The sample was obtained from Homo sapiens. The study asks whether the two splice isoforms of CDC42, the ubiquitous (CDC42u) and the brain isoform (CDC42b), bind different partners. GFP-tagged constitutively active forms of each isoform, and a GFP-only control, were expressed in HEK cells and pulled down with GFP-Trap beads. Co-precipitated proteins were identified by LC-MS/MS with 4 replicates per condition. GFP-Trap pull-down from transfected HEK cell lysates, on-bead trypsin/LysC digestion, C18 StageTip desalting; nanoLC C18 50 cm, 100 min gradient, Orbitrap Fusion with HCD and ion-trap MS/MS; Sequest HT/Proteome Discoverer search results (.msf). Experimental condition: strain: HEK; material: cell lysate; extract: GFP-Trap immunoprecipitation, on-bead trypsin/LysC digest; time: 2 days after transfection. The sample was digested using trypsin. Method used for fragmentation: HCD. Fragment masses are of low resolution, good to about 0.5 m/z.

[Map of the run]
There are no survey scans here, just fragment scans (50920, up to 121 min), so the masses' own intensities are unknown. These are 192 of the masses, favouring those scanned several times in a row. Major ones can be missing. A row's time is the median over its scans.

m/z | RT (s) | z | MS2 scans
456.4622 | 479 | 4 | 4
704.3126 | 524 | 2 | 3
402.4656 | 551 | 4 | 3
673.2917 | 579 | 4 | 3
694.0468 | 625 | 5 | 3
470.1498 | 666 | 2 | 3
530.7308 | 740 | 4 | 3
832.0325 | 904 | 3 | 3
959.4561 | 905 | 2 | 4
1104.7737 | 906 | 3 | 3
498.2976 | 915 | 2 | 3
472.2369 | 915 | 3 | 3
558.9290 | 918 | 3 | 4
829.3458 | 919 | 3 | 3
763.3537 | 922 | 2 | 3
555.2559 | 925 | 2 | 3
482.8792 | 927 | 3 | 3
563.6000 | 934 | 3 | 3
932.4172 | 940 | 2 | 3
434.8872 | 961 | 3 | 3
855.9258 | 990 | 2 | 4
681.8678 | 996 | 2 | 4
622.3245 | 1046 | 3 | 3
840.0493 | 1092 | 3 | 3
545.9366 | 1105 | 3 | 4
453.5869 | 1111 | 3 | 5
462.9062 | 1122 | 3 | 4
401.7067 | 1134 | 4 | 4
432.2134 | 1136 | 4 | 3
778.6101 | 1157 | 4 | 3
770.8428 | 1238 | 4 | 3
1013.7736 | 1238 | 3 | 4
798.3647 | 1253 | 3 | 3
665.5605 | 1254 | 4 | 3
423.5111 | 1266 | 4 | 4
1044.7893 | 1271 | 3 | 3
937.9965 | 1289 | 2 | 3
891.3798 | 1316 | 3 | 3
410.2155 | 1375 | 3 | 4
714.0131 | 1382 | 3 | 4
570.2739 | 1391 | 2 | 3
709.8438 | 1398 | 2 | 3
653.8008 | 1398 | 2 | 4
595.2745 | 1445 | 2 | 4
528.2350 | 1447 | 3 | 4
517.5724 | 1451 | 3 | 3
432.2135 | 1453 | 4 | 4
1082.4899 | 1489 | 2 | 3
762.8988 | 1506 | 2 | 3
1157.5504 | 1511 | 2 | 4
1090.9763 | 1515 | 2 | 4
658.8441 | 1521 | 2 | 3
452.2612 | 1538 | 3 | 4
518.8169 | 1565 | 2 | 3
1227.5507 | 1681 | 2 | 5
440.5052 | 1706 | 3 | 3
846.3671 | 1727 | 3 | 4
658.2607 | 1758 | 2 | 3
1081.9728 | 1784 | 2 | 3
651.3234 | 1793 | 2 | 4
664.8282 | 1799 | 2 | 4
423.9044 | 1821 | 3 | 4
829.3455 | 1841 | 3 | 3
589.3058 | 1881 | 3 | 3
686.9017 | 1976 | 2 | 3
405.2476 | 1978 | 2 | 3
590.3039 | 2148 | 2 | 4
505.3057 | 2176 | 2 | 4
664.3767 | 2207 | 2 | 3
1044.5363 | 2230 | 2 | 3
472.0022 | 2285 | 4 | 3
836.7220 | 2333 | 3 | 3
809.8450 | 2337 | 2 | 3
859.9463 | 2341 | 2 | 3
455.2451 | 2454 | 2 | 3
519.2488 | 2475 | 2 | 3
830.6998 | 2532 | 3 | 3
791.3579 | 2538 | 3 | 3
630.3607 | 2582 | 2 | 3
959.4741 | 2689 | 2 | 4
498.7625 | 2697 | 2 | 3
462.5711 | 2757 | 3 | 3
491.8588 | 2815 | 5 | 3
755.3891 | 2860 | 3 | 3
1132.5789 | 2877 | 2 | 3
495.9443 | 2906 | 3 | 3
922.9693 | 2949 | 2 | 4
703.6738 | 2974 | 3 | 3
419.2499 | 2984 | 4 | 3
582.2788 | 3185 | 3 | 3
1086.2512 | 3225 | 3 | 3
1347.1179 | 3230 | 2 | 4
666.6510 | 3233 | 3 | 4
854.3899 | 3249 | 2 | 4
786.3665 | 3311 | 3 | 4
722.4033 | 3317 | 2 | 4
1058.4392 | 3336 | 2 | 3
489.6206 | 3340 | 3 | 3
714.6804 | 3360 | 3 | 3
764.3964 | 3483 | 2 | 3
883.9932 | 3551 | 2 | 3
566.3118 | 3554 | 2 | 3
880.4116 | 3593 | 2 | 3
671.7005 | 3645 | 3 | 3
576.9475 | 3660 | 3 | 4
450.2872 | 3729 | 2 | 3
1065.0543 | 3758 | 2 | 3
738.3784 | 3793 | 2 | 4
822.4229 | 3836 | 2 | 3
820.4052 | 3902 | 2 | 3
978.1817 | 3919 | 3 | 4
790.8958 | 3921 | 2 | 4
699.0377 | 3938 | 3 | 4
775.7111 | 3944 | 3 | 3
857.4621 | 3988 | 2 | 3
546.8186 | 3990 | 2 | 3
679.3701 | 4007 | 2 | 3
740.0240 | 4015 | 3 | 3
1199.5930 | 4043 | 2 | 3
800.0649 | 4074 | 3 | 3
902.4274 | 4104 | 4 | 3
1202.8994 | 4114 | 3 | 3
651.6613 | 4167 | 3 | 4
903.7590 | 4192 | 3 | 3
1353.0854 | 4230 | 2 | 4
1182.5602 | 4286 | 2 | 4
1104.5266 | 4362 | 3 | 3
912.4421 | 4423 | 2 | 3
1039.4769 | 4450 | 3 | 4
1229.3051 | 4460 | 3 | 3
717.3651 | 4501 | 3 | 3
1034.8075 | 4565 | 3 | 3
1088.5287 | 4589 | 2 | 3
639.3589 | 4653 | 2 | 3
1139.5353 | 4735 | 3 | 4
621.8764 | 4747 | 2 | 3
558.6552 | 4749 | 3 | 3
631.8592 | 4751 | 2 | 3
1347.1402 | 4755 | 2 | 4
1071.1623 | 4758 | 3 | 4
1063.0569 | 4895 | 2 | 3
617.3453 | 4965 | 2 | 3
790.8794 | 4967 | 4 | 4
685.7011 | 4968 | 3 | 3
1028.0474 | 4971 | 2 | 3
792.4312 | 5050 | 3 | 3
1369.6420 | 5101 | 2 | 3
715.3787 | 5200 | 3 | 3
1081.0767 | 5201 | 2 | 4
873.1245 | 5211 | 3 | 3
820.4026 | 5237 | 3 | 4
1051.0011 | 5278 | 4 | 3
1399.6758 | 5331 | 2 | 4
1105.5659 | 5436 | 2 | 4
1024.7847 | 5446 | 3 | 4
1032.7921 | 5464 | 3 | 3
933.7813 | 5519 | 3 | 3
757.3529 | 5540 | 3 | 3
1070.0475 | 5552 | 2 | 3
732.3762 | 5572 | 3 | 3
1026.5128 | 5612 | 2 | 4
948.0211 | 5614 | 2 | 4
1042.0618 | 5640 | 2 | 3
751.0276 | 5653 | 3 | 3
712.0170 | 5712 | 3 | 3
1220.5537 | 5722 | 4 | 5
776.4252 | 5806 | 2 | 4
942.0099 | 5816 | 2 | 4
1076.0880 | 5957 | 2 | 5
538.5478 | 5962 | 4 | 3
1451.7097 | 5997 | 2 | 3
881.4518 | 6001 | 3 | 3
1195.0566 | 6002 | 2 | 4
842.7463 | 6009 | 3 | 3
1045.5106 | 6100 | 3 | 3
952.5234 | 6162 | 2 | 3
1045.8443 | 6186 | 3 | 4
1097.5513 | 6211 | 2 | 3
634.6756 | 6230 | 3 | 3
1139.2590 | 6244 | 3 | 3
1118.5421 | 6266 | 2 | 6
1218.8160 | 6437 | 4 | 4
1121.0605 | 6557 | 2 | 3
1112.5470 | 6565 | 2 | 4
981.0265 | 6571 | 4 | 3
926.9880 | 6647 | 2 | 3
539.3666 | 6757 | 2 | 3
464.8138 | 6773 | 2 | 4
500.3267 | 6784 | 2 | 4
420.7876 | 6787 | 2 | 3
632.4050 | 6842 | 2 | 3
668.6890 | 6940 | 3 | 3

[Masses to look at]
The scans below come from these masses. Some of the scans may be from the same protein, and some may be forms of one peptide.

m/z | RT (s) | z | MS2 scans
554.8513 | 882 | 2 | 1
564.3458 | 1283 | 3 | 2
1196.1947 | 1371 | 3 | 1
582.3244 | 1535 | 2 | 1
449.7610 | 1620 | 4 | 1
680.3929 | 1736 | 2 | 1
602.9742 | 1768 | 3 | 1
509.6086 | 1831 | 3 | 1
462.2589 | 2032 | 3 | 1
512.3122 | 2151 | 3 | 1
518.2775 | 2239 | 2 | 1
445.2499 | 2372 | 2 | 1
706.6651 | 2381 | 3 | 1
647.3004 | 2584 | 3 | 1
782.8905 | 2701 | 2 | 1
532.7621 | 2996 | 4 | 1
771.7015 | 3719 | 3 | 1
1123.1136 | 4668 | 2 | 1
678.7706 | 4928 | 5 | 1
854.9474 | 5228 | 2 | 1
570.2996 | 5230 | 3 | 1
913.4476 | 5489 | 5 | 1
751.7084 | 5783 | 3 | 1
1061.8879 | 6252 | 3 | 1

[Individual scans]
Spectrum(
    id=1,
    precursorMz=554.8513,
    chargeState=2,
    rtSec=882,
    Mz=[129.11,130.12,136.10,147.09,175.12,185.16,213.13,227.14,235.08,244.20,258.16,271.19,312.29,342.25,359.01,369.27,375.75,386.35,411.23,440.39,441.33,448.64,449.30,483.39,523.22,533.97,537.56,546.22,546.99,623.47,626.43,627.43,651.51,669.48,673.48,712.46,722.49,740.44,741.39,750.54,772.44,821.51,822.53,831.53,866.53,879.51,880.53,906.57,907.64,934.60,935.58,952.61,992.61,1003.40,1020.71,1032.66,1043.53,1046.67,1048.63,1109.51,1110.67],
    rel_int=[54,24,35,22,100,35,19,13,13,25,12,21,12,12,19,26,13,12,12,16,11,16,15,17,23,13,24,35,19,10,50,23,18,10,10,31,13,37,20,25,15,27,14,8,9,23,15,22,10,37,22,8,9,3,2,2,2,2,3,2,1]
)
Annotated peaks:
- 175.12: y1+
- 626.43: y6+
- 740.44: y7+
- 213.13: b2+
- 369.27: b3+
- 483.39: b4+
- 651.51: b6+
- 750.54: b7+
- 375.75: b7++
- 821.51: b8+
- 411.23: b8++
- 934.60: b9+
- 271.19: y2-NH3+
- 342.25: y3-NH3+
- 879.51: y8-NH3+
- 992.61: y9-NH3+
- 185.16: a2+
- 906.57: a9+
- 546.22: precursor-H2O++
- 627.43: y6+ 13C
- 741.39: y7+ 13C
- 822.53: b8+ 13C
- 880.53: y8-NH3+ 13C
- 935.58: b9+ 13C
Putative peptide: VLRNPAVALR
Posterior probability: 0.99
Protein: Ras GTPase-activating-like protein IQGAP3 (IQGAP3, Q86VI3)

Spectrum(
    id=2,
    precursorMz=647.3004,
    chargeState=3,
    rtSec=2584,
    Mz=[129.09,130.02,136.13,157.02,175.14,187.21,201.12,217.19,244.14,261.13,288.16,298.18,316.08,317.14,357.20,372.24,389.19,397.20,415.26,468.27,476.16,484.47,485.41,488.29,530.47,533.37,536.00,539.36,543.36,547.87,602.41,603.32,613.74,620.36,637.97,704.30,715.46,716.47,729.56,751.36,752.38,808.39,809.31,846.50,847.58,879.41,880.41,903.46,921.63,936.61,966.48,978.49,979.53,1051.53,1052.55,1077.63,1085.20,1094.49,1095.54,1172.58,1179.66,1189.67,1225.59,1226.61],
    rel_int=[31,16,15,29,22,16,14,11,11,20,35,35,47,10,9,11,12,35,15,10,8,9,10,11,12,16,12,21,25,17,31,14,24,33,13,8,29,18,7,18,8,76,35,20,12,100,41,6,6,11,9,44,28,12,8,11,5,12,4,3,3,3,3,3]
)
Annotated peaks: none
Putative peptide: none found

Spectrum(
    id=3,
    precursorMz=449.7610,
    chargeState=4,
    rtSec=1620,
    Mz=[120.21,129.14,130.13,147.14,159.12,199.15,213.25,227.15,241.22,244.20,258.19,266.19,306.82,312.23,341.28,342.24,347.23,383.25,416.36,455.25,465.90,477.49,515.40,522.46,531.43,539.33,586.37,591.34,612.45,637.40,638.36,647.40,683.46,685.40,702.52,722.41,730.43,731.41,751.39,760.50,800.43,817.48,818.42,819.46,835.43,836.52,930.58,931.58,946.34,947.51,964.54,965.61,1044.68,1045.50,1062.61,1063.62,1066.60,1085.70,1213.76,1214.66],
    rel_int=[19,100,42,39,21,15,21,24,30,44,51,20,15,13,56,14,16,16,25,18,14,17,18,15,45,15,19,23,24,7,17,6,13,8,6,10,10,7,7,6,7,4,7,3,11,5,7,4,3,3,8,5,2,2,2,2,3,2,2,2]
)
Annotated peaks:
- 147.14: y1+
- 244.20: y2+
- 341.28: y3+
- 455.25: y4+
- 730.43: y6+
- 930.58: y8+
- 465.90: y8++
- 522.46: y9++
- 266.19: b2+
- 477.49: b8++
- 1066.60: b9+
- 1213.76: b10+
- 129.14: y1-H2O+
- 227.15: y2-NH3+
- 120.21: imm. F
- 931.58: y8+ 13C
- 1214.66: b10+ 13C
Putative peptide: KHKPDFISLFKNPPK
Posterior probability: 0.99
Protein: Nuclear pore complex protein Nup205 (NUP205, Q92621)

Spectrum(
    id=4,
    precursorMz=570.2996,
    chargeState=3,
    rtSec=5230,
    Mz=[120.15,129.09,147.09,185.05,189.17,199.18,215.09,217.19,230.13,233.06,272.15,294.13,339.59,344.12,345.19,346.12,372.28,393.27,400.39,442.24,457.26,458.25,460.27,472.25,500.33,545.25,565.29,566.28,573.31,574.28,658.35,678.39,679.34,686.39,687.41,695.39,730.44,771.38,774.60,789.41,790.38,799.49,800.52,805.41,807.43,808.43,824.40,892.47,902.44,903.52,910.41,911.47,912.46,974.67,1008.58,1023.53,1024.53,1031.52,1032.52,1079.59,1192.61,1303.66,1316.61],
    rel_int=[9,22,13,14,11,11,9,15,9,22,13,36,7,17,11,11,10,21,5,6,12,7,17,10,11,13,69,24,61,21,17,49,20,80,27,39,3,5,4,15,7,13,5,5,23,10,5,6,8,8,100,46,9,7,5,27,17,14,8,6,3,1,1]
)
Annotated peaks:
- 147.09: y1+
- 294.13: y2+
- 393.27: y3+
- 565.29: y5+
- 678.39: y6+
- 339.59: y6++
- 807.43: y7+
- 910.41: y8+
- 1023.53: y9+
- 230.13: b2+
- 460.27: b4+
- 573.31: b5+
- 686.39: b6+
- 799.49: b7+
- 400.39: b7++
- 902.44: b8+
- 1031.52: b9+
- 1316.61: b12+
- 129.09: y1-H2O+
- 789.41: y7-H2O+
- 892.47: y8-H2O+
- 442.24: b4-H2O+
- 545.25: a5+
- 658.35: a6+
- 120.15: imm. F
- 566.28: y5+ 13C
- 574.28: b5+ 13C
- 679.34: y6+ 13C
- 687.41: b6+ 13C
- 800.52: b7+ 13C
- 808.43: y7+ 13C
- 911.47: y8+ 13C
- 1024.53: y9+ 13C
- 1032.52: b9+ 13C
Putative peptide: TKDDIIICEIGDVFK
Posterior probability: 0.90
Protein: Sorting and assembly machinery component 50 homolog (SAMM50, Q9Y512)

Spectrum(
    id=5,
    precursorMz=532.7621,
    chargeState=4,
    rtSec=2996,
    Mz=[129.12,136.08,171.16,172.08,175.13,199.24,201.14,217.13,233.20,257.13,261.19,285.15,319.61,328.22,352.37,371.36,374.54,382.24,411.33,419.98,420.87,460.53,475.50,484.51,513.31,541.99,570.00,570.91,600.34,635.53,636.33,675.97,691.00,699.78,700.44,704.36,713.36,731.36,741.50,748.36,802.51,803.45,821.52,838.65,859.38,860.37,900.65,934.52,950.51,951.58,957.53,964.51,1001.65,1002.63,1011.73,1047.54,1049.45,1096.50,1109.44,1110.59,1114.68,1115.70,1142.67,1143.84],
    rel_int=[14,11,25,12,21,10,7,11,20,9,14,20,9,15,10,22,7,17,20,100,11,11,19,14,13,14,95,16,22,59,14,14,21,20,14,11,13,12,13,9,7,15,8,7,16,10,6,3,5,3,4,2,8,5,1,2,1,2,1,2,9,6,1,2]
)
Annotated peaks:
- 175.13: y1+
- 741.50: y6+
- 371.36: y6++
- 838.65: y7+
- 419.98: y7++
- 484.51: y8++
- 570.00: y10++
- 635.53: y11++
- 699.78: y12++
- 382.24: b3+
- 513.31: b4+
- 257.13: b4++
- 600.34: b5+
- 731.36: b6+
- 859.38: b7+
- 1047.54: b9+
- 821.52: y7-NH3+
- 950.51: y8-NH3+
- 713.36: b6-H2O+
- 217.13: a2+
- 860.37: b7+ 13C
- 951.58: y8-NH3+ 13C
Putative peptide: MIHMSMQMGNEPPISLRR
Posterior probability: 0.99
Protein: Nuclear pore complex protein Nup205 (NUP205, Q92621)

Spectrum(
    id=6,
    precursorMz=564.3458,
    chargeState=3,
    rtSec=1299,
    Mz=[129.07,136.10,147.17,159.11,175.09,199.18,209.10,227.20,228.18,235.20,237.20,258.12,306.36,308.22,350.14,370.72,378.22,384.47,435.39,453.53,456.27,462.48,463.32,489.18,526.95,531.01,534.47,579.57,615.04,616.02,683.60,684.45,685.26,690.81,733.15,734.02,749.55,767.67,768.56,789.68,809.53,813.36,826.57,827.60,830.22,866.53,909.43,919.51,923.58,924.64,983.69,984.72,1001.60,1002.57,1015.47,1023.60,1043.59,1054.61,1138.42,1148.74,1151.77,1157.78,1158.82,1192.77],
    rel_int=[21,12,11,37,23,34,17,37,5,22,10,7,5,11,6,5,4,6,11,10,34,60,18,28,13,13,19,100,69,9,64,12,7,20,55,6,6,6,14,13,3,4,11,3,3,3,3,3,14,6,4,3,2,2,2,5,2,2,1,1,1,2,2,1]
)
Annotated peaks:
- 175.09: y1+
- 826.57: y7+
- 923.58: y8+
- 462.48: y8++
- 531.01: y9++
- 1157.78: y10+
- 579.57: y10++
- 615.04: y11++
- 683.60: y12++
- 456.27: y12+++
- 733.15: y13++
- 489.18: y13+++
- 789.68: y14++
- 526.95: y14+++
- 227.20: b2+
- 534.47: b5+
- 768.56: b7+
- 809.53: y7-NH3+
- 453.53: y8-H2O++
- 1043.59: y9-NH3+
- 209.10: b2-H2O+
- 308.22: b3-H2O+
- 199.18: a2+
- 435.39: a4+
- 827.60: y7+ 13C
- 924.64: y8+ 13C
Putative peptide: ILVHAPHPPLSVVRR
Posterior probability: 0.99
Protein: Ras GTPase-activating-like protein IQGAP3 (IQGAP3, Q86VI3)

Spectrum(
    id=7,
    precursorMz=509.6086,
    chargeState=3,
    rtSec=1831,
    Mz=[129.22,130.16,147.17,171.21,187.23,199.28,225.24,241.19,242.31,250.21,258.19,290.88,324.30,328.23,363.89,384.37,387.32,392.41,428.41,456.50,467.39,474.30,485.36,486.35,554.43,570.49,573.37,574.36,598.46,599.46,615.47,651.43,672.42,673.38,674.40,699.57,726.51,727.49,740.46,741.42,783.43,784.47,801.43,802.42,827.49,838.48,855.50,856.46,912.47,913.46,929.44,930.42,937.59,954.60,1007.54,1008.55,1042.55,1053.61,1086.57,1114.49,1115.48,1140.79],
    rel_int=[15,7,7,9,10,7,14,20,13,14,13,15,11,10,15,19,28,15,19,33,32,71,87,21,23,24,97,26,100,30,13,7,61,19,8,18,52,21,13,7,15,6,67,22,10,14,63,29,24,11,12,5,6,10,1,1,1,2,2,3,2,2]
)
Annotated peaks:
- 147.17: y1+
- 250.21: y2+
- 387.32: y3+
- 474.30: y4+
- 573.37: y5+
- 672.42: y6+
- 225.24: y6+++
- 801.43: y7+
- 929.44: y8+
- 1042.55: y9+
- 384.37: b3+
- 485.36: b4+
- 598.46: b5+
- 726.51: b6+
- 363.89: b6++
- 855.50: b7+
- 428.41: b7++
- 954.60: b8+
- 1053.61: b9+
- 1140.79: b10+
- 129.22: y1-H2O+
- 783.43: y7-H2O+
- 392.41: y7-H2O++
- 912.47: y8-NH3+
- 456.50: y8-H2O++
- 467.39: b4-H2O+
- 838.48: b7-NH3+
- 937.59: b8-NH3+
- 570.49: a5+
- 486.35: b4+ 13C
- 574.36: y5+ 13C
- 599.46: b5+ 13C
- 673.38: y6+ 13C
- 727.49: b6+ 13C
- 802.42: y7+ 13C
- 856.46: b7+ 13C
- 913.46: y8-NH3+ 13C
- 930.42: y8+ 13C
Putative peptide: NRITLQEVVSHCK
Posterior probability: 0.90
Protein: Ras GTPase-activating-like protein IQGAP3 (IQGAP3, Q86VI3)

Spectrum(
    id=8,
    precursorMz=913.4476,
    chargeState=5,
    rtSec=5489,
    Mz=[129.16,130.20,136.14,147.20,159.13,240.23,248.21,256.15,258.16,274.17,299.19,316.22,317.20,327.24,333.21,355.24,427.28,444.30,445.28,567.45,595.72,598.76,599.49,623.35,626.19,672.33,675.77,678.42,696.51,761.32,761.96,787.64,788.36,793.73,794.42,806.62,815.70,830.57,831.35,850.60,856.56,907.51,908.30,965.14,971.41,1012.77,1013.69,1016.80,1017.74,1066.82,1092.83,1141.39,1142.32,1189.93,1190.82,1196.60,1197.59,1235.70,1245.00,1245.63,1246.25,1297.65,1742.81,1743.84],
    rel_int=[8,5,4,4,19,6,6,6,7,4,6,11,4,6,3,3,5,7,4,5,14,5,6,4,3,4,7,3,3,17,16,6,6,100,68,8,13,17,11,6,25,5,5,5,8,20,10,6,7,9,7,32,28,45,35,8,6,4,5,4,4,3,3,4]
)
Annotated peaks:
- 147.20: y1+
- 248.21: y2+
- 850.60: y15++
- 907.51: y16++
- 1012.77: y18++
- 1092.83: y20++
- 1141.39: y21++
- 761.32: y21+++
- 1189.93: y22++
- 793.73: y22+++
- 274.17: b3+
- 1196.60: b10+
- 598.76: b10++
- 1297.65: b11+
- 815.70: b14++
- 1742.81: b15+
- 965.14: b16++
- 129.16: y1-H2O+
- 256.15: b3-H2O+
- 830.57: y23-NH3+++ or y23-H2O+++
- 136.14: imm. Y
- 159.13: imm. W
- 1197.59: b10+ 13C
- 1743.84: b15+ 13C
Putative peptide: DGTAYYFHLQTFQGIWEQPPGCPLNTSHLTREEIQSAVTK
Posterior probability: 0.90
Protein: Ras GTPase-activating-like protein IQGAP3 (IQGAP3, Q86VI3)

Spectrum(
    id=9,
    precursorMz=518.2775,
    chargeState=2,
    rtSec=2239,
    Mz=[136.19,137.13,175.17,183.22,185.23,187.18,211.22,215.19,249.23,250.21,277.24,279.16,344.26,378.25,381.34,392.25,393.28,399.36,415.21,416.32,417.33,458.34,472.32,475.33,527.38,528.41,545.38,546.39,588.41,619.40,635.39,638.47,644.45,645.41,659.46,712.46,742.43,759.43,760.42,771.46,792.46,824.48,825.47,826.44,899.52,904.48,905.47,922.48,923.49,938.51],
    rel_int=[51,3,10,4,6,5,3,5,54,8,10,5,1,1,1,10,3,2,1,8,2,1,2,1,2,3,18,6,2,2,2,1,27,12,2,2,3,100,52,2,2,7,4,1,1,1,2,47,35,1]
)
Annotated peaks:
- 175.17: y1+
- 416.32: y3+
- 545.38: y4+
- 644.45: y5+
- 759.43: y6+
- 922.48: y7+
- 277.24: b2+
- 392.25: b3+
- 399.36: y3-NH3+
- 527.38: y4-H2O+
- 528.41: y4-NH3+
- 742.43: y6-NH3+
- 249.23: a2+
- 136.19: imm. Y
- 393.28: b3+ 13C
- 417.33: y3+ 13C
- 546.39: y4+ 13C
- 645.41: y5+ 13C
- 760.42: y6+ 13C
- 923.49: y7+ 13C
Putative peptide: IYDVEQLR
Posterior probability: 0.99
Protein: Ras GTPase-activating-like protein IQGAP3 (IQGAP3, Q86VI3)

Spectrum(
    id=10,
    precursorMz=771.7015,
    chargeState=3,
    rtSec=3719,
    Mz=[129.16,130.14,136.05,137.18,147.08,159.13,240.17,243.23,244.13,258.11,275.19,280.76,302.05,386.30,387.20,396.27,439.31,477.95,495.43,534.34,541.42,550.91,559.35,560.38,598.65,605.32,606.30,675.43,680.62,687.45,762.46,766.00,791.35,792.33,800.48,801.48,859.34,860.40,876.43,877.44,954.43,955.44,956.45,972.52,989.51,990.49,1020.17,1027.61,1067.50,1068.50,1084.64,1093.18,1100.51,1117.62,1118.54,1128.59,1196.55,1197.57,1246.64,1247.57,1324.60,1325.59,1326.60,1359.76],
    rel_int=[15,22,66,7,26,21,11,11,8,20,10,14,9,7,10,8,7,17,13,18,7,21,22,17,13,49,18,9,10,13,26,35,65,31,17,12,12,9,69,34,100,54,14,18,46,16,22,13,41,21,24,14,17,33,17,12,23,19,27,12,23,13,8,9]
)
Annotated peaks:
- 147.08: y1+
- 275.19: y2+
- 280.76: y4++
- 675.43: y5+
- 762.46: y6+
- 876.43: y7+
- 989.51: y8+
- 495.43: y8++
- 1117.62: y9+
- 559.35: y9++
- 1246.64: y10+
- 1359.76: y11+
- 605.32: b5+
- 791.35: b6+
- 396.27: b6++
- 954.43: b7+
- 477.95: b7++
- 1067.50: b8+
- 534.34: b8++
- 1196.55: b9+
- 598.65: b9++
- 1324.60: b10+
- 1020.17: b16++
- 130.14: y1-NH3+
- 258.11: y2-NH3+
- 386.30: y3-H2O+
- 387.20: y3-NH3+
- 972.52: y8-NH3+
- 1100.51: y9-NH3+
- 680.62: y11++ or b16+++
- 766.00: precursor-H2O+++
- 136.05: imm. Y
- 159.13: imm. W
- 606.30: b5+ 13C
- 792.33: b6+ 13C
- 990.49: y8+ 13C
- 1068.50: b8+ 13C
- 1118.54: y9+ 13C
- 1197.57: b9+ 13C
- 1247.57: y10+ 13C
- 1325.59: b10+ 13C
Putative peptide: RDFADWYLEQLNSDREQK
Posterior probability: 0.99
Protein: Ras GTPase-activating-like protein IQGAP3 (IQGAP3, Q86VI3)

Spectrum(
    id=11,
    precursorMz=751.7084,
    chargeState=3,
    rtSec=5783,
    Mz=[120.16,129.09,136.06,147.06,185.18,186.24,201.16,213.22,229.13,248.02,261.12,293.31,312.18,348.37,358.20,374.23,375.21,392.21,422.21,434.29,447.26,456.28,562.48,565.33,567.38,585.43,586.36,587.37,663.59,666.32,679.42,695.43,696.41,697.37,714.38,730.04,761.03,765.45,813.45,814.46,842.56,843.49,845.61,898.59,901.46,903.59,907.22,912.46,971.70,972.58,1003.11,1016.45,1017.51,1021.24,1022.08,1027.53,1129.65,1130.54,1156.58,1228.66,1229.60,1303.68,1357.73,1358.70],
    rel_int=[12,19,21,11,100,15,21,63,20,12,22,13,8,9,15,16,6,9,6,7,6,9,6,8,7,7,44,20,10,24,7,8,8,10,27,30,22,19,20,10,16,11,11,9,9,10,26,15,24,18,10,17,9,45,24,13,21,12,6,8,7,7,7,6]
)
Annotated peaks:
- 147.06: y1+
- 261.12: y2+
- 374.23: y3+
- 901.46: y8+
- 1016.45: y9+
- 1129.65: y10+
- 565.33: y10++
- 1228.66: y11+
- 1357.73: y12+
- 679.42: y12++
- 761.03: y13++
- 842.56: y14++
- 907.22: y15++
- 971.70: y16++
- 1021.24: y17++
- 714.38: y18+++
- 213.22: b2+
- 312.18: b3+
- 129.09: y1-H2O+
- 185.18: a2+
- 136.06: imm. Y
- 1017.51: y9+ 13C
- 1130.54: y10+ 13C
- 1229.60: y11+ 13C
- 1358.70: y12+ 13C
Putative peptide: LVVEEYYEVLDHCSSILNK
Posterior probability: 0.90
Protein: AH receptor-interacting protein (AIP, O00170)

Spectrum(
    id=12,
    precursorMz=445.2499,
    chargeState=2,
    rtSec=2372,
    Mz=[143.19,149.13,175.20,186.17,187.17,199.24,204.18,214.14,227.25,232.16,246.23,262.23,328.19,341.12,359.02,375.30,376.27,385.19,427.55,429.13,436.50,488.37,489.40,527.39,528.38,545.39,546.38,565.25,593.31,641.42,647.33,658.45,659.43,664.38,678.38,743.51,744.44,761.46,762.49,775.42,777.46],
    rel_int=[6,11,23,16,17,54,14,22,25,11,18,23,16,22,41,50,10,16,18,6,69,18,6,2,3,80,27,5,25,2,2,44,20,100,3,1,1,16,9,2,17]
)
Annotated peaks:
- 175.20: y1+
- 262.23: y2+
- 375.30: y3+
- 488.37: y4+
- 545.39: y5+
- 658.45: y6+
- 761.46: y7+
- 232.16: b2+
- 527.39: y5-H2O+
- 528.38: y5-NH3+
- 641.42: y6-NH3+
- 743.51: y7-H2O+
- 744.44: y7-NH3+
- 214.14: b2-H2O+
- 328.19: b3-NH3+
- 385.19: b4-NH3+
- 204.18: a2+
- 436.50: precursor-H2O++
- 376.27: y3+ 13C
- 489.40: y4+ 13C
- 546.38: y5+ 13C
- 659.43: y6+ 13C
- 762.49: y7+ 13C
Putative peptide: QCLGLLSR
Posterior probability: 0.90
Protein: Nuclear pore complex protein Nup205 (NUP205, Q92621)

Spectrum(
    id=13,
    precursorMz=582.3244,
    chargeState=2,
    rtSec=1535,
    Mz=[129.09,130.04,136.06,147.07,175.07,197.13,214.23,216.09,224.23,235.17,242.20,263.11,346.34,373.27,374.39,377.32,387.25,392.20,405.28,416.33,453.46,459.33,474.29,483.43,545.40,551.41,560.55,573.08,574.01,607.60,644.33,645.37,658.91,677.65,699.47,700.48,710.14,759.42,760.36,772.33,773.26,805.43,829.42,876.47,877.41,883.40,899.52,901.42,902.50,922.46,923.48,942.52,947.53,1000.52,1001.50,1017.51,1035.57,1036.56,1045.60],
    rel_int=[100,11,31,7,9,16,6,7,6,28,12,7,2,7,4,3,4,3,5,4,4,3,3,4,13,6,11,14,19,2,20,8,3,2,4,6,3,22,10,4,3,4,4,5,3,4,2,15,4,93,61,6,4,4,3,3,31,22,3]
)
Against scan 9, this peptide measures about 128.09 Da heavier. Shared peaks include that scan's y1+, y3+, y4+, y5+, y6+ and y7+. Moved by the same mass: that scan's b2+ to 405.28 (b3+ here).
Annotated peaks:
- 175.07: y1+
- 416.33: y3+
- 545.40: y4+
- 644.33: y5+
- 759.42: y6+
- 922.46: y7+
- 1035.57: y8+
- 242.20: b2+
- 405.28: b3+
- 876.47: b7+
- 1017.51: y8-H2O+
- 224.23: b2-H2O+
- 387.25: b3-H2O+
- 214.23: a2+
- 377.32: a3+
- 136.06: imm. Y
- 645.37: y5+ 13C
- 760.36: y6+ 13C
- 877.41: b7+ 13C
- 923.48: y7+ 13C
- 1036.56: y8+ 13C
Putative peptide: KIYDVEQLR
Posterior probability: 0.99
Protein: Ras GTPase-activating-like protein IQGAP3 (IQGAP3, Q86VI3)

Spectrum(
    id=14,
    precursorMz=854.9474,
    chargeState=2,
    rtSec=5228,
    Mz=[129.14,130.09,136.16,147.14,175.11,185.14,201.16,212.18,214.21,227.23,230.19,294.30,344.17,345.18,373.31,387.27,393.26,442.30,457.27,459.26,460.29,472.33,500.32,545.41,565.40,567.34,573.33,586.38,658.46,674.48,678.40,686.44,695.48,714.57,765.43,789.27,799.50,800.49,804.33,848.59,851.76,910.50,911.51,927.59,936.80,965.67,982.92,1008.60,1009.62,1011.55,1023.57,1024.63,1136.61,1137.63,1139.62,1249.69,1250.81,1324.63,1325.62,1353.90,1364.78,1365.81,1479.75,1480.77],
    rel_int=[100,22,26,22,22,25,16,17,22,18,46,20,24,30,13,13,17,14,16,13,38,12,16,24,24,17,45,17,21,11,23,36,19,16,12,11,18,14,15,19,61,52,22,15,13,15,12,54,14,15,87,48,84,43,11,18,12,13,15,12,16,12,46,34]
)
The same neutral mass as scan 4, at another charge and at about the same time. Shared peaks include that scan's b7+, y1+, y2+, y3+, y5+, y6+, y8+ and y9+.
Annotated peaks:
- 147.14: y1+
- 294.30: y2+
- 393.26: y3+
- 565.40: y5+
- 678.40: y6+
- 910.50: y8+
- 1023.57: y9+
- 1136.61: y10+
- 1249.69: y11+
- 1364.78: y12+
- 1479.75: y13+
- 230.19: b2+
- 345.18: b3+
- 460.29: b4+
- 573.33: b5+
- 686.44: b6+
- 799.50: b7+
- 129.14: y1-H2O+
- 212.18: b2-H2O+
- 442.30: b4-H2O+
- 545.41: a5+
- 658.46: a6+
- 911.51: y8+ 13C
- 1024.63: y9+ 13C
- 1137.63: y10+ 13C
- 1250.81: y11+ 13C
- 1365.81: y12+ 13C
- 1480.77: y13+ 13C
Putative peptide: TKDDIIICEIGDVFK
Posterior probability: 0.90
Protein: Sorting and assembly machinery component 50 homolog (SAMM50, Q9Y512)

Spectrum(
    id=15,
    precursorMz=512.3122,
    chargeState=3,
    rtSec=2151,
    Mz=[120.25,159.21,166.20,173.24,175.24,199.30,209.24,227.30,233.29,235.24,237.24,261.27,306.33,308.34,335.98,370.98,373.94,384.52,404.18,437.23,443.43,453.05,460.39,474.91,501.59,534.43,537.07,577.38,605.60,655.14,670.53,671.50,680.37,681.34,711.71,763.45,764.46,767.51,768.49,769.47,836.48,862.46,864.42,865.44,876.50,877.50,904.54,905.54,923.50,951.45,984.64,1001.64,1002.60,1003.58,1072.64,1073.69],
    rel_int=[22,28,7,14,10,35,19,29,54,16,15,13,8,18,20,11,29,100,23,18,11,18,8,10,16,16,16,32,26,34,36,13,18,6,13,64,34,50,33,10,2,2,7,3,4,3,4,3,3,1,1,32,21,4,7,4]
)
Against scan 6, this peptide measures about 156.10 Da lighter. Shared peaks include that scan's b2+, b5+ and y1+. Shifted by that mass, divided by the ion's charge: that scan's y7+ to 670.53 (y6+ here), y8+ to 767.51 (y7+ here), y8++ to 384.52 (y7++ here), y9++ to 453.05 (y8++ here), y10+ to 1001.64 (y9+ here).
Annotated peaks:
- 175.24: y1+
- 460.39: y4+
- 670.53: y6+
- 335.98: y6++
- 767.51: y7+
- 384.52: y7++
- 904.54: y8+
- 453.05: y8++
- 1001.64: y9+
- 501.59: y9++
- 1072.64: y10+
- 537.07: y10++
- 605.60: y11++
- 404.18: y11+++
- 655.14: y12++
- 437.23: y12+++
- 711.71: y13++
- 474.91: y13+++
- 227.30: b2+
- 534.43: b5+
- 209.24: b2-H2O+
- 308.34: b3-H2O+
- 199.30: a2+
- 671.50: y6+ 13C
- 905.54: y8+ 13C
- 1002.60: y9+ 13C
- 1073.69: y10+ 13C
Putative peptide: ILVHAPHPPLSVVR
Posterior probability: 0.99
Protein: Ras GTPase-activating-like protein IQGAP3 (IQGAP3, Q86VI3)

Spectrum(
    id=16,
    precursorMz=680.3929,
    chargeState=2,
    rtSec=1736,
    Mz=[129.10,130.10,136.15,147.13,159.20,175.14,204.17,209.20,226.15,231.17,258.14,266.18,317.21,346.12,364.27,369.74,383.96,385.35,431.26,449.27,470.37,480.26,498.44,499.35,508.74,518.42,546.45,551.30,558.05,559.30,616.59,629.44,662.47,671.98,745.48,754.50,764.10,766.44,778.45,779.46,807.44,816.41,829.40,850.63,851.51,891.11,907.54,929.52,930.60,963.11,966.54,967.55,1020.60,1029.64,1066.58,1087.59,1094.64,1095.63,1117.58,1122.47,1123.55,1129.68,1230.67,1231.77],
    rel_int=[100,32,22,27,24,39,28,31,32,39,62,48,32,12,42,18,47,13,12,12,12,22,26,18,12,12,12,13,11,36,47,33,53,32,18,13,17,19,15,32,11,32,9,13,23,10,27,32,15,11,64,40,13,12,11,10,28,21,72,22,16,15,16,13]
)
Relative to scan 3, this peptide measures about 436.24 Da lighter. Recurring here: that scan's b2+, b9+ and y1+.
Annotated peaks:
- 147.13: y1+
- 754.50: y6+
- 966.54: y8+
- 1094.64: y9+
- 616.59: y10++
- 266.18: b2+
- 1066.58: b9+
- 129.10: y1-H2O+
- 851.51: y7-H2O+
- 967.55: y8+ 13C
- 1095.63: y9+ 13C
Putative peptide: KHKPDFISLFK
Posterior probability: 0.99
Protein: Nuclear pore complex protein Nup205 (NUP205, Q92621)

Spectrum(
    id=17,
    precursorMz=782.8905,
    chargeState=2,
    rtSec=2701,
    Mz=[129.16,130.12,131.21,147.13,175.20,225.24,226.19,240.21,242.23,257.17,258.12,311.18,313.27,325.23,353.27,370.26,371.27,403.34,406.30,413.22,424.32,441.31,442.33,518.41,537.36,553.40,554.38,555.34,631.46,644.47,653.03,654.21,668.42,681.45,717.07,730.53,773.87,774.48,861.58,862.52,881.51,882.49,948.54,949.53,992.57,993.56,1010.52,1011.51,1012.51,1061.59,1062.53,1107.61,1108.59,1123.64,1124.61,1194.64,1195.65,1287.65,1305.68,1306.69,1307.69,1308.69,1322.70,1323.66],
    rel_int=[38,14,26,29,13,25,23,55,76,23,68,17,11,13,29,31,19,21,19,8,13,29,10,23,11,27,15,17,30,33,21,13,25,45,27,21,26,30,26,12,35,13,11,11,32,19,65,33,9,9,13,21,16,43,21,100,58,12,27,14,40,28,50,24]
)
Annotated peaks:
- 147.13: y1+
- 403.34: y3+
- 518.41: y4+
- 631.46: y5+
- 730.53: y6+
- 861.58: y7+
- 992.57: y8+
- 1107.61: y9+
- 1194.64: y10+
- 1307.69: y11+
- 258.12: b2+
- 371.27: b3+
- 129.16: y1-H2O+
- 257.17: y2-H2O+
- 240.21: b2-H2O+
- 353.27: b3-H2O+
- 441.31: b4-NH3+
- 555.34: b5-H2O+
- 773.87: precursor-H2O++
- 442.33: b4-NH3+ 13C
- 862.52: y7+ 13C
- 993.56: y8+ 13C
- 1108.59: y9+ 13C
- 1195.65: y10+ 13C
- 1308.69: y11+ 13C
Putative peptide: EQLSDMMVLDKQK
Posterior probability: 0.99
Protein: Ras GTPase-activating-like protein IQGAP3 (IQGAP3, Q86VI3)

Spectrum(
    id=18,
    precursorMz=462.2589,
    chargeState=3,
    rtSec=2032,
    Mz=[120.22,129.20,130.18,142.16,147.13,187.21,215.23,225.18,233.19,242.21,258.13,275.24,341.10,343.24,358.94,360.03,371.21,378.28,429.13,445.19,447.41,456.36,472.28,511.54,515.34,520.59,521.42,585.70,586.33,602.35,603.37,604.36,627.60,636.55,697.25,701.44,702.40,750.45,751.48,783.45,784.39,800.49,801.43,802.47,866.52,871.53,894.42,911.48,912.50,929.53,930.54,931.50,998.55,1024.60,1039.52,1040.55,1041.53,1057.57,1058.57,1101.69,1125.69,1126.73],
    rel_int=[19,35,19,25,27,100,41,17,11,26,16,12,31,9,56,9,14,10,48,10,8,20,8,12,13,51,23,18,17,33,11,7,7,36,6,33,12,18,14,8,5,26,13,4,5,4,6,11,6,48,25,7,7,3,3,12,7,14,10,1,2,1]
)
Annotated peaks:
- 147.13: y1+
- 275.24: y2+
- 378.28: y3+
- 515.34: y4+
- 602.35: y5+
- 701.44: y6+
- 800.49: y7+
- 929.53: y8+
- 1057.57: y9+
- 585.70: y10++
- 636.55: y11++
- 215.23: b2+
- 456.36: b4+
- 129.20: y1-H2O+
- 911.48: y8-H2O+
- 1039.52: y9-H2O+
- 1040.55: y9-NH3+
- 627.60: y11-H2O++
- 187.21: a2+
- 783.45: b7+ or y7-NH3+
- 603.37: y5+ 13C
- 702.40: y6+ 13C
- 801.43: y7+ 13C
- 930.54: y8+ 13C
- 1041.53: y9-NH3+ 13C
- 1058.57: y9+ 13C
Putative peptide: ITLQEVVSHCKK
Posterior probability: 0.90
Protein: Ras GTPase-activating-like protein IQGAP3 (IQGAP3, Q86VI3)

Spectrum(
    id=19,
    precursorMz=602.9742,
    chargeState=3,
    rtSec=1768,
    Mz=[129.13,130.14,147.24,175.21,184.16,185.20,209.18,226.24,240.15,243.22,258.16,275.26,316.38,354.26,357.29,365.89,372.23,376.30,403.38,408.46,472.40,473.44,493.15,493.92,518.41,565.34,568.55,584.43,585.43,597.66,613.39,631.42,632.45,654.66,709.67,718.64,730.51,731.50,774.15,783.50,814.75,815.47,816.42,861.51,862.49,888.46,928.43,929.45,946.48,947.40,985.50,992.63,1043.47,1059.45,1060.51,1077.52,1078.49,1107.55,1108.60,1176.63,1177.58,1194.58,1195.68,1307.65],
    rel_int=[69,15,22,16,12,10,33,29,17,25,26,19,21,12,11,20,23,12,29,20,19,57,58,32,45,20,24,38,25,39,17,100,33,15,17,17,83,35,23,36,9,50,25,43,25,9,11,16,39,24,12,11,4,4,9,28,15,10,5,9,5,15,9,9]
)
Compared with scan 17, the neutral mass is about 242.13 Da heavier. Shared peaks include scan 17's y4+, y5+, y6+, y7+, y8+, y9+, y10+ and y11+. Moved by the same mass: scan 17's b3+ to 613.39 (b5+ here).
Annotated peaks:
- 147.24: y1+
- 275.26: y2+
- 403.38: y3+
- 518.41: y4+
- 631.42: y5+
- 316.38: y5++
- 730.51: y6+
- 365.89: y6++
- 861.51: y7+
- 992.63: y8+
- 1107.55: y9+
- 1194.58: y10+
- 1307.65: y11+
- 654.66: y11++
- 718.64: y12++
- 565.34: y14+++
- 243.22: b2+
- 372.23: b3+
- 613.39: b5+
- 815.47: b7+
- 408.46: b7++
- 946.48: b8+
- 1077.52: b9+
- 1176.63: b10+
- 129.13: y1-H2O+
- 258.16: y2-NH3+
- 774.15: y13-H2O++
- 226.24: b2-NH3+
- 354.26: b3-H2O+
- 928.43: b8-H2O+
- 929.45: b8-NH3+
- 1059.45: b9-H2O+
- 1060.51: b9-NH3+
- 632.45: y5+ 13C
- 731.50: y6+ 13C
- 816.42: b7+ 13C
- 862.49: y7+ 13C
- 947.40: b8+ 13C
- 1078.49: b9+ 13C
- 1108.60: y9+ 13C
- 1195.68: y10+ 13C
Putative peptide: NKEQLSDMMVLDKQK
Posterior probability: 0.99
Protein: Ras GTPase-activating-like protein IQGAP3 (IQGAP3, Q86VI3)

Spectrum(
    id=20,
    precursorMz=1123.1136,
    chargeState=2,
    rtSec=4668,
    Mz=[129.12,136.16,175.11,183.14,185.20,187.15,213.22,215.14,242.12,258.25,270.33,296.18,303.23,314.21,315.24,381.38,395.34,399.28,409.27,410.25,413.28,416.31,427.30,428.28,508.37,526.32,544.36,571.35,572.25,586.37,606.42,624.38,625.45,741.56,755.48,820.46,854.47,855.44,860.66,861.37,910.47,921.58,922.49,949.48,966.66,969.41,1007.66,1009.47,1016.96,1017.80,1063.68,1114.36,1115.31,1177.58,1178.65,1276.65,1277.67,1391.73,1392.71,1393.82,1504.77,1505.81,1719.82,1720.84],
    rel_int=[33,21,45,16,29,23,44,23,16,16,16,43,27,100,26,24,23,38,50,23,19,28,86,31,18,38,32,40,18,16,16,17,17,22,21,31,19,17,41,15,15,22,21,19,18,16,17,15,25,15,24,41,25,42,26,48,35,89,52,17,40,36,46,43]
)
Annotated peaks:
- 175.11: y1+
- 303.23: y2+
- 416.31: y3+
- 544.36: y4+
- 820.46: y6+
- 949.48: y7+
- 1063.68: y8+
- 1177.58: y9+
- 1276.65: y10+
- 1391.73: y11+
- 1504.77: y12+
- 1719.82: y14+
- 860.66: y14++
- 966.66: y16++
- 1016.96: y17++
- 213.22: b2+
- 314.21: b3+
- 427.30: b4+
- 526.32: b5+
- 741.56: b7+
- 854.47: b8+
- 969.41: b9+
- 296.18: b3-H2O+
- 409.27: b4-H2O+
- 508.37: b5-H2O+
- 185.20: a2+
- 399.28: a4+ or y3-NH3+
- 1114.36: precursor-H2O++
- 428.28: b4+ 13C
- 1178.65: y9+ 13C
- 1277.67: y10+ 13C
- 1392.71: y11+ 13C
- 1505.81: y12+ 13C
- 1720.84: y14+ 13C
Putative peptide: VLTLVSQIDVNNEFEKLQR
Posterior probability: 0.99
Protein: Nuclear pore complex protein Nup205 (NUP205, Q92621)

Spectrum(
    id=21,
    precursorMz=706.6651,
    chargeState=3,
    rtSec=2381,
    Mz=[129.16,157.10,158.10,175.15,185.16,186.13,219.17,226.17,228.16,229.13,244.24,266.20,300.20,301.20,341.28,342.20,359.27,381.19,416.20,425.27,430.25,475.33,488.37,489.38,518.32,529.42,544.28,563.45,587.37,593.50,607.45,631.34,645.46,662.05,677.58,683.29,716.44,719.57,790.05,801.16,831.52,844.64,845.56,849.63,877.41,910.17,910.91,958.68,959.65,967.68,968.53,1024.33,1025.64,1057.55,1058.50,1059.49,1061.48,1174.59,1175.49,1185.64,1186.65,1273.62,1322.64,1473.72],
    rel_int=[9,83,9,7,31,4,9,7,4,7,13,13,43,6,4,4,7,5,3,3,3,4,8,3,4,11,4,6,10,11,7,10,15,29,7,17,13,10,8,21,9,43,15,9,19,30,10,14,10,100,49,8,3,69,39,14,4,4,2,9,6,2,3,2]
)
Annotated peaks:
- 175.15: y1+
- 359.27: y3+
- 488.37: y4+
- 587.37: y5+
- 716.44: y6+
- 831.52: y7+
- 416.20: y7++
- 1057.55: y9+
- 529.42: y9++
- 1185.64: y10+
- 593.50: y10++
- 1322.64: y11+
- 662.05: y11++
- 719.57: y12++
- 801.16: y13++
- 844.64: y14++
- 563.45: y14+++
- 910.17: y15++
- 967.68: y16++
- 645.46: y16+++
- 683.29: y17+++
- 185.16: b2+
- 300.20: b3+
- 518.32: b5+
- 1061.48: b9+
- 228.16: y2-H2O+
- 229.13: y2-NH3+
- 342.20: y3-NH3+
- 958.68: y16-H2O++
- 157.10: y1-H2O+ or a2+
- 489.38: y4+ 13C
- 1058.50: y9+ 13C
- 1186.65: y10+ 13C
Putative peptide: ALDMSYDHKPEDEVELAR
Posterior probability: 0.99
Protein: Protein phosphatase 1G (PPM1G, O15355)

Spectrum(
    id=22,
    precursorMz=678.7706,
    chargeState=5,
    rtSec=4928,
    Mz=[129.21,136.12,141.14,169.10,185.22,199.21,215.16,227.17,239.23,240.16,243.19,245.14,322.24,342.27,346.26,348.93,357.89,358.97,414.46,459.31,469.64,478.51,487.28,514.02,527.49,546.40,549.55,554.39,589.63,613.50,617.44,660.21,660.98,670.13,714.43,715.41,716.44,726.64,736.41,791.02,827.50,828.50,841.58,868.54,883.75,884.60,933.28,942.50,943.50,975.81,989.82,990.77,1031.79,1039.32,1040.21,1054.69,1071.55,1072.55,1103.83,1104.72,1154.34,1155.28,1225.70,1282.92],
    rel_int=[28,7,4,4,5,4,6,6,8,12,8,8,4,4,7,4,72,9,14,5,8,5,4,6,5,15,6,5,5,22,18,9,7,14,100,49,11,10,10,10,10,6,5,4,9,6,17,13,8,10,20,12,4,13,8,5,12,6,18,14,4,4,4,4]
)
Annotated peaks:
- 322.24: y2+
- 459.31: y3+
- 546.40: y4+
- 617.44: y5+
- 714.43: y6+
- 357.89: y6++
- 827.50: y7+
- 414.46: y7++
- 942.50: y8+
- 1071.55: y9+
- 841.58: y15++
- 129.21: b2++
- 554.39: b5+
- 346.26: b6++
- 478.51: b8++
- 514.02: b9++
- 549.55: b10++
- 1225.70: b11+
- 613.50: b11++
- 670.13: b12++
- 726.64: b13++
- 791.02: b14++
- 883.75: b16++
- 933.28: b17++
- 989.82: b18++
- 660.21: b18+++
- 1039.32: b19++
- 1103.83: b20++
- 736.41: b20+++
- 239.23: b2-H2O+
- 240.16: b2-NH3+
- 136.12: imm. Y
- 715.41: y6+ 13C
- 828.50: y7+ 13C
- 943.50: y8+ 13C
- 1072.55: y9+ 13C
Putative peptide: KQPSLHYTAAQLLEKGVLVEIEDLPASHFR
Posterior probability: 0.99
Protein: Ras GTPase-activating-like protein IQGAP3 (IQGAP3, Q86VI3)

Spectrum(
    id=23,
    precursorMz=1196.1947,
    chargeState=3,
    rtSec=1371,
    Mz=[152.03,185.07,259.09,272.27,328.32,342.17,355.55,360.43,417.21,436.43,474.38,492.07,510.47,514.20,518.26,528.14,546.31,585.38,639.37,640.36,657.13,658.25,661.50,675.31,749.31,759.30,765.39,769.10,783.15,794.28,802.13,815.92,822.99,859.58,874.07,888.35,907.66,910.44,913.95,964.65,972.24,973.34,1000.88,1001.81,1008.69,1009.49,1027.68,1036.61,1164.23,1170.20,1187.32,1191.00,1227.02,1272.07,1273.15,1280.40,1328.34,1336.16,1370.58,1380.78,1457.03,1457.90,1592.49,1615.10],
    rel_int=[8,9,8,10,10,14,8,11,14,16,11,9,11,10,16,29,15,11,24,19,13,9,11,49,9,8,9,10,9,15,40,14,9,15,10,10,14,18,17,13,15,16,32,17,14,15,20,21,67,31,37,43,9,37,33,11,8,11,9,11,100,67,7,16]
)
Annotated peaks:
- 802.13: y15++
- 859.58: y16++
- 1000.88: y19++
- 1187.32: y23++
- 1272.07: y25++
- 1336.16: y26++
- 1457.03: y29++
- 259.09: b4+
- 417.21: b6+
- 546.31: b7+
- 675.31: b8+
- 794.28: b18++
- 1280.40: b27++
- 1328.34: b28++
- 1370.58: y27-H2O++
- 342.17: b5-H2O+
- 528.14: b7-H2O+
- 657.13: b8-H2O+
- 518.26: a7+
- 888.35: a11+
- 1027.68: b23-H2O++ or y20-H2O++
- 1036.61: y20++ or b23++
Putative peptide: SGGGTGEEPGSQGLN[Deamidated]GEAGPEDSTRETPSQENGPTAK
Posterior probability: 0.75
Other possibilities: SGGGTGEEPGSQGLNGEAGPEDSTRETPSQEN[Deamidated]GPTAK - 0.10
Positional isomers that this scan does not fully resolve.
Protein: Protein phosphatase 1G (PPM1G, O15355)

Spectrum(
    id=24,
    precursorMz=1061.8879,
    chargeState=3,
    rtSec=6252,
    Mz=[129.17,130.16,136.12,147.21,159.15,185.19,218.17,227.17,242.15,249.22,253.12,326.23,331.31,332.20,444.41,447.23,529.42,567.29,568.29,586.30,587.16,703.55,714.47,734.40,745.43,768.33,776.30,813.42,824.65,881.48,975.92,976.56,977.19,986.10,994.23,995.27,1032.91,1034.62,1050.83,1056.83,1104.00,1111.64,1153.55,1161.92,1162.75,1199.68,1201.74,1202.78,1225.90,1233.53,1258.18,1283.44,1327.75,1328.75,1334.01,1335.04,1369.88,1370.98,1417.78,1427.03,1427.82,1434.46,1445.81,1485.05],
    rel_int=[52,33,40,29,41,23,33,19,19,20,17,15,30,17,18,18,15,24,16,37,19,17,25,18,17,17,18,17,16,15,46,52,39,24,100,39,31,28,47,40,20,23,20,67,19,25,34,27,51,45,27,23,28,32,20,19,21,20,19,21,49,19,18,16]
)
Annotated peaks:
- 147.21: y1+
- 218.17: y2+
- 331.31: y3+
- 444.41: y4+
- 714.47: y7+
- 1199.68: y11+
- 1328.75: y12+
- 975.92: y18++
- 1032.91: y19++
- 1161.92: y21++
- 1225.90: y22++
- 1334.01: y24++
- 447.23: b3+
- 734.40: b6+
- 1233.53: b10+
- 1417.78: b12+
- 881.48: b23+++
- 1427.03: b25++
- 129.17: y1-H2O+
- 159.15: imm. W
Putative peptide: WMEACLKEELPSPVELEESLRNGVLLAK
Posterior probability: 0.90
Protein: Ras GTPase-activating-like protein IQGAP3 (IQGAP3, Q86VI3)

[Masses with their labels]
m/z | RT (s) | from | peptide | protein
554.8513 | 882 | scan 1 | VLRNPAVALR | IQGAP3
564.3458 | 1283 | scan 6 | ILVHAPHPPLSVVRR | IQGAP3
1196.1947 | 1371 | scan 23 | SGGGTGEEPGSQGLN[Deamidated]GEAGPEDSTRETPSQENGPTAK (site uncertain) | PPM1G
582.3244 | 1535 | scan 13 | KIYDVEQLR | IQGAP3
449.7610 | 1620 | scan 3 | KHKPDFISLFKNPPK | NUP205
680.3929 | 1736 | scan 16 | KHKPDFISLFK | NUP205
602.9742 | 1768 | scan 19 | NKEQLSDMMVLDKQK | IQGAP3
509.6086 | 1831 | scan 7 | NRITLQEVVSHCK | IQGAP3
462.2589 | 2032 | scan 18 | ITLQEVVSHCKK | IQGAP3
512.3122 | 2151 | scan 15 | ILVHAPHPPLSVVR | IQGAP3
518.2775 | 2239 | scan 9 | IYDVEQLR | IQGAP3
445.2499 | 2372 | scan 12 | QCLGLLSR | NUP205
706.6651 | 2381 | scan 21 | ALDMSYDHKPEDEVELAR | PPM1G
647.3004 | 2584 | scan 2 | unknown | -
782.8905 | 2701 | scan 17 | EQLSDMMVLDKQK | IQGAP3
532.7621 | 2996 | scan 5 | MIHMSMQMGNEPPISLRR | NUP205
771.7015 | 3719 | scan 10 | RDFADWYLEQLNSDREQK | IQGAP3
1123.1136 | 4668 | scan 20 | VLTLVSQIDVNNEFEKLQR | NUP205
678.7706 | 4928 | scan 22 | KQPSLHYTAAQLLEKGVLVEIEDLPASHFR | IQGAP3
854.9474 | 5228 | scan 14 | TKDDIIICEIGDVFK | SAMM50
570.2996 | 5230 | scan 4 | TKDDIIICEIGDVFK | SAMM50
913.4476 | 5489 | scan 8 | DGTAYYFHLQTFQGIWEQPPGCPLNTSHLTREEIQSAVTK | IQGAP3
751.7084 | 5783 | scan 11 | LVVEEYYEVLDHCSSILNK | AIP
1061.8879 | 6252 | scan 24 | WMEACLKEELPSPVELEESLRNGVLLAK | IQGAP3

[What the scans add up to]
- Scans 1, 6, 7, 8, 9, 10, 13, 15, 17, 18, 19, 22 and 24: 13 peptides of Ras GTPase-activating-like protein IQGAP3 (IQGAP3, Q86VI3). These scans cover residues 43-70, 84-92, 328-345, 631-640, 677-716, 842-856, 908-921, 926-940 and 1531-1560 of its 1631 residues.
- Scans 3, 5, 12, 16 and 20: 5 peptides of Nuclear pore complex protein Nup205 (NUP205, Q92621). These scans cover residues 45-59, 186-204, 420-437 and 1714-1721 of its 2012 residues.
- Scans 21 and 23: 2 peptides of Protein phosphatase 1G (PPM1G, O15355). These scans cover residues 173-209 and 359-376 of its 546 residues.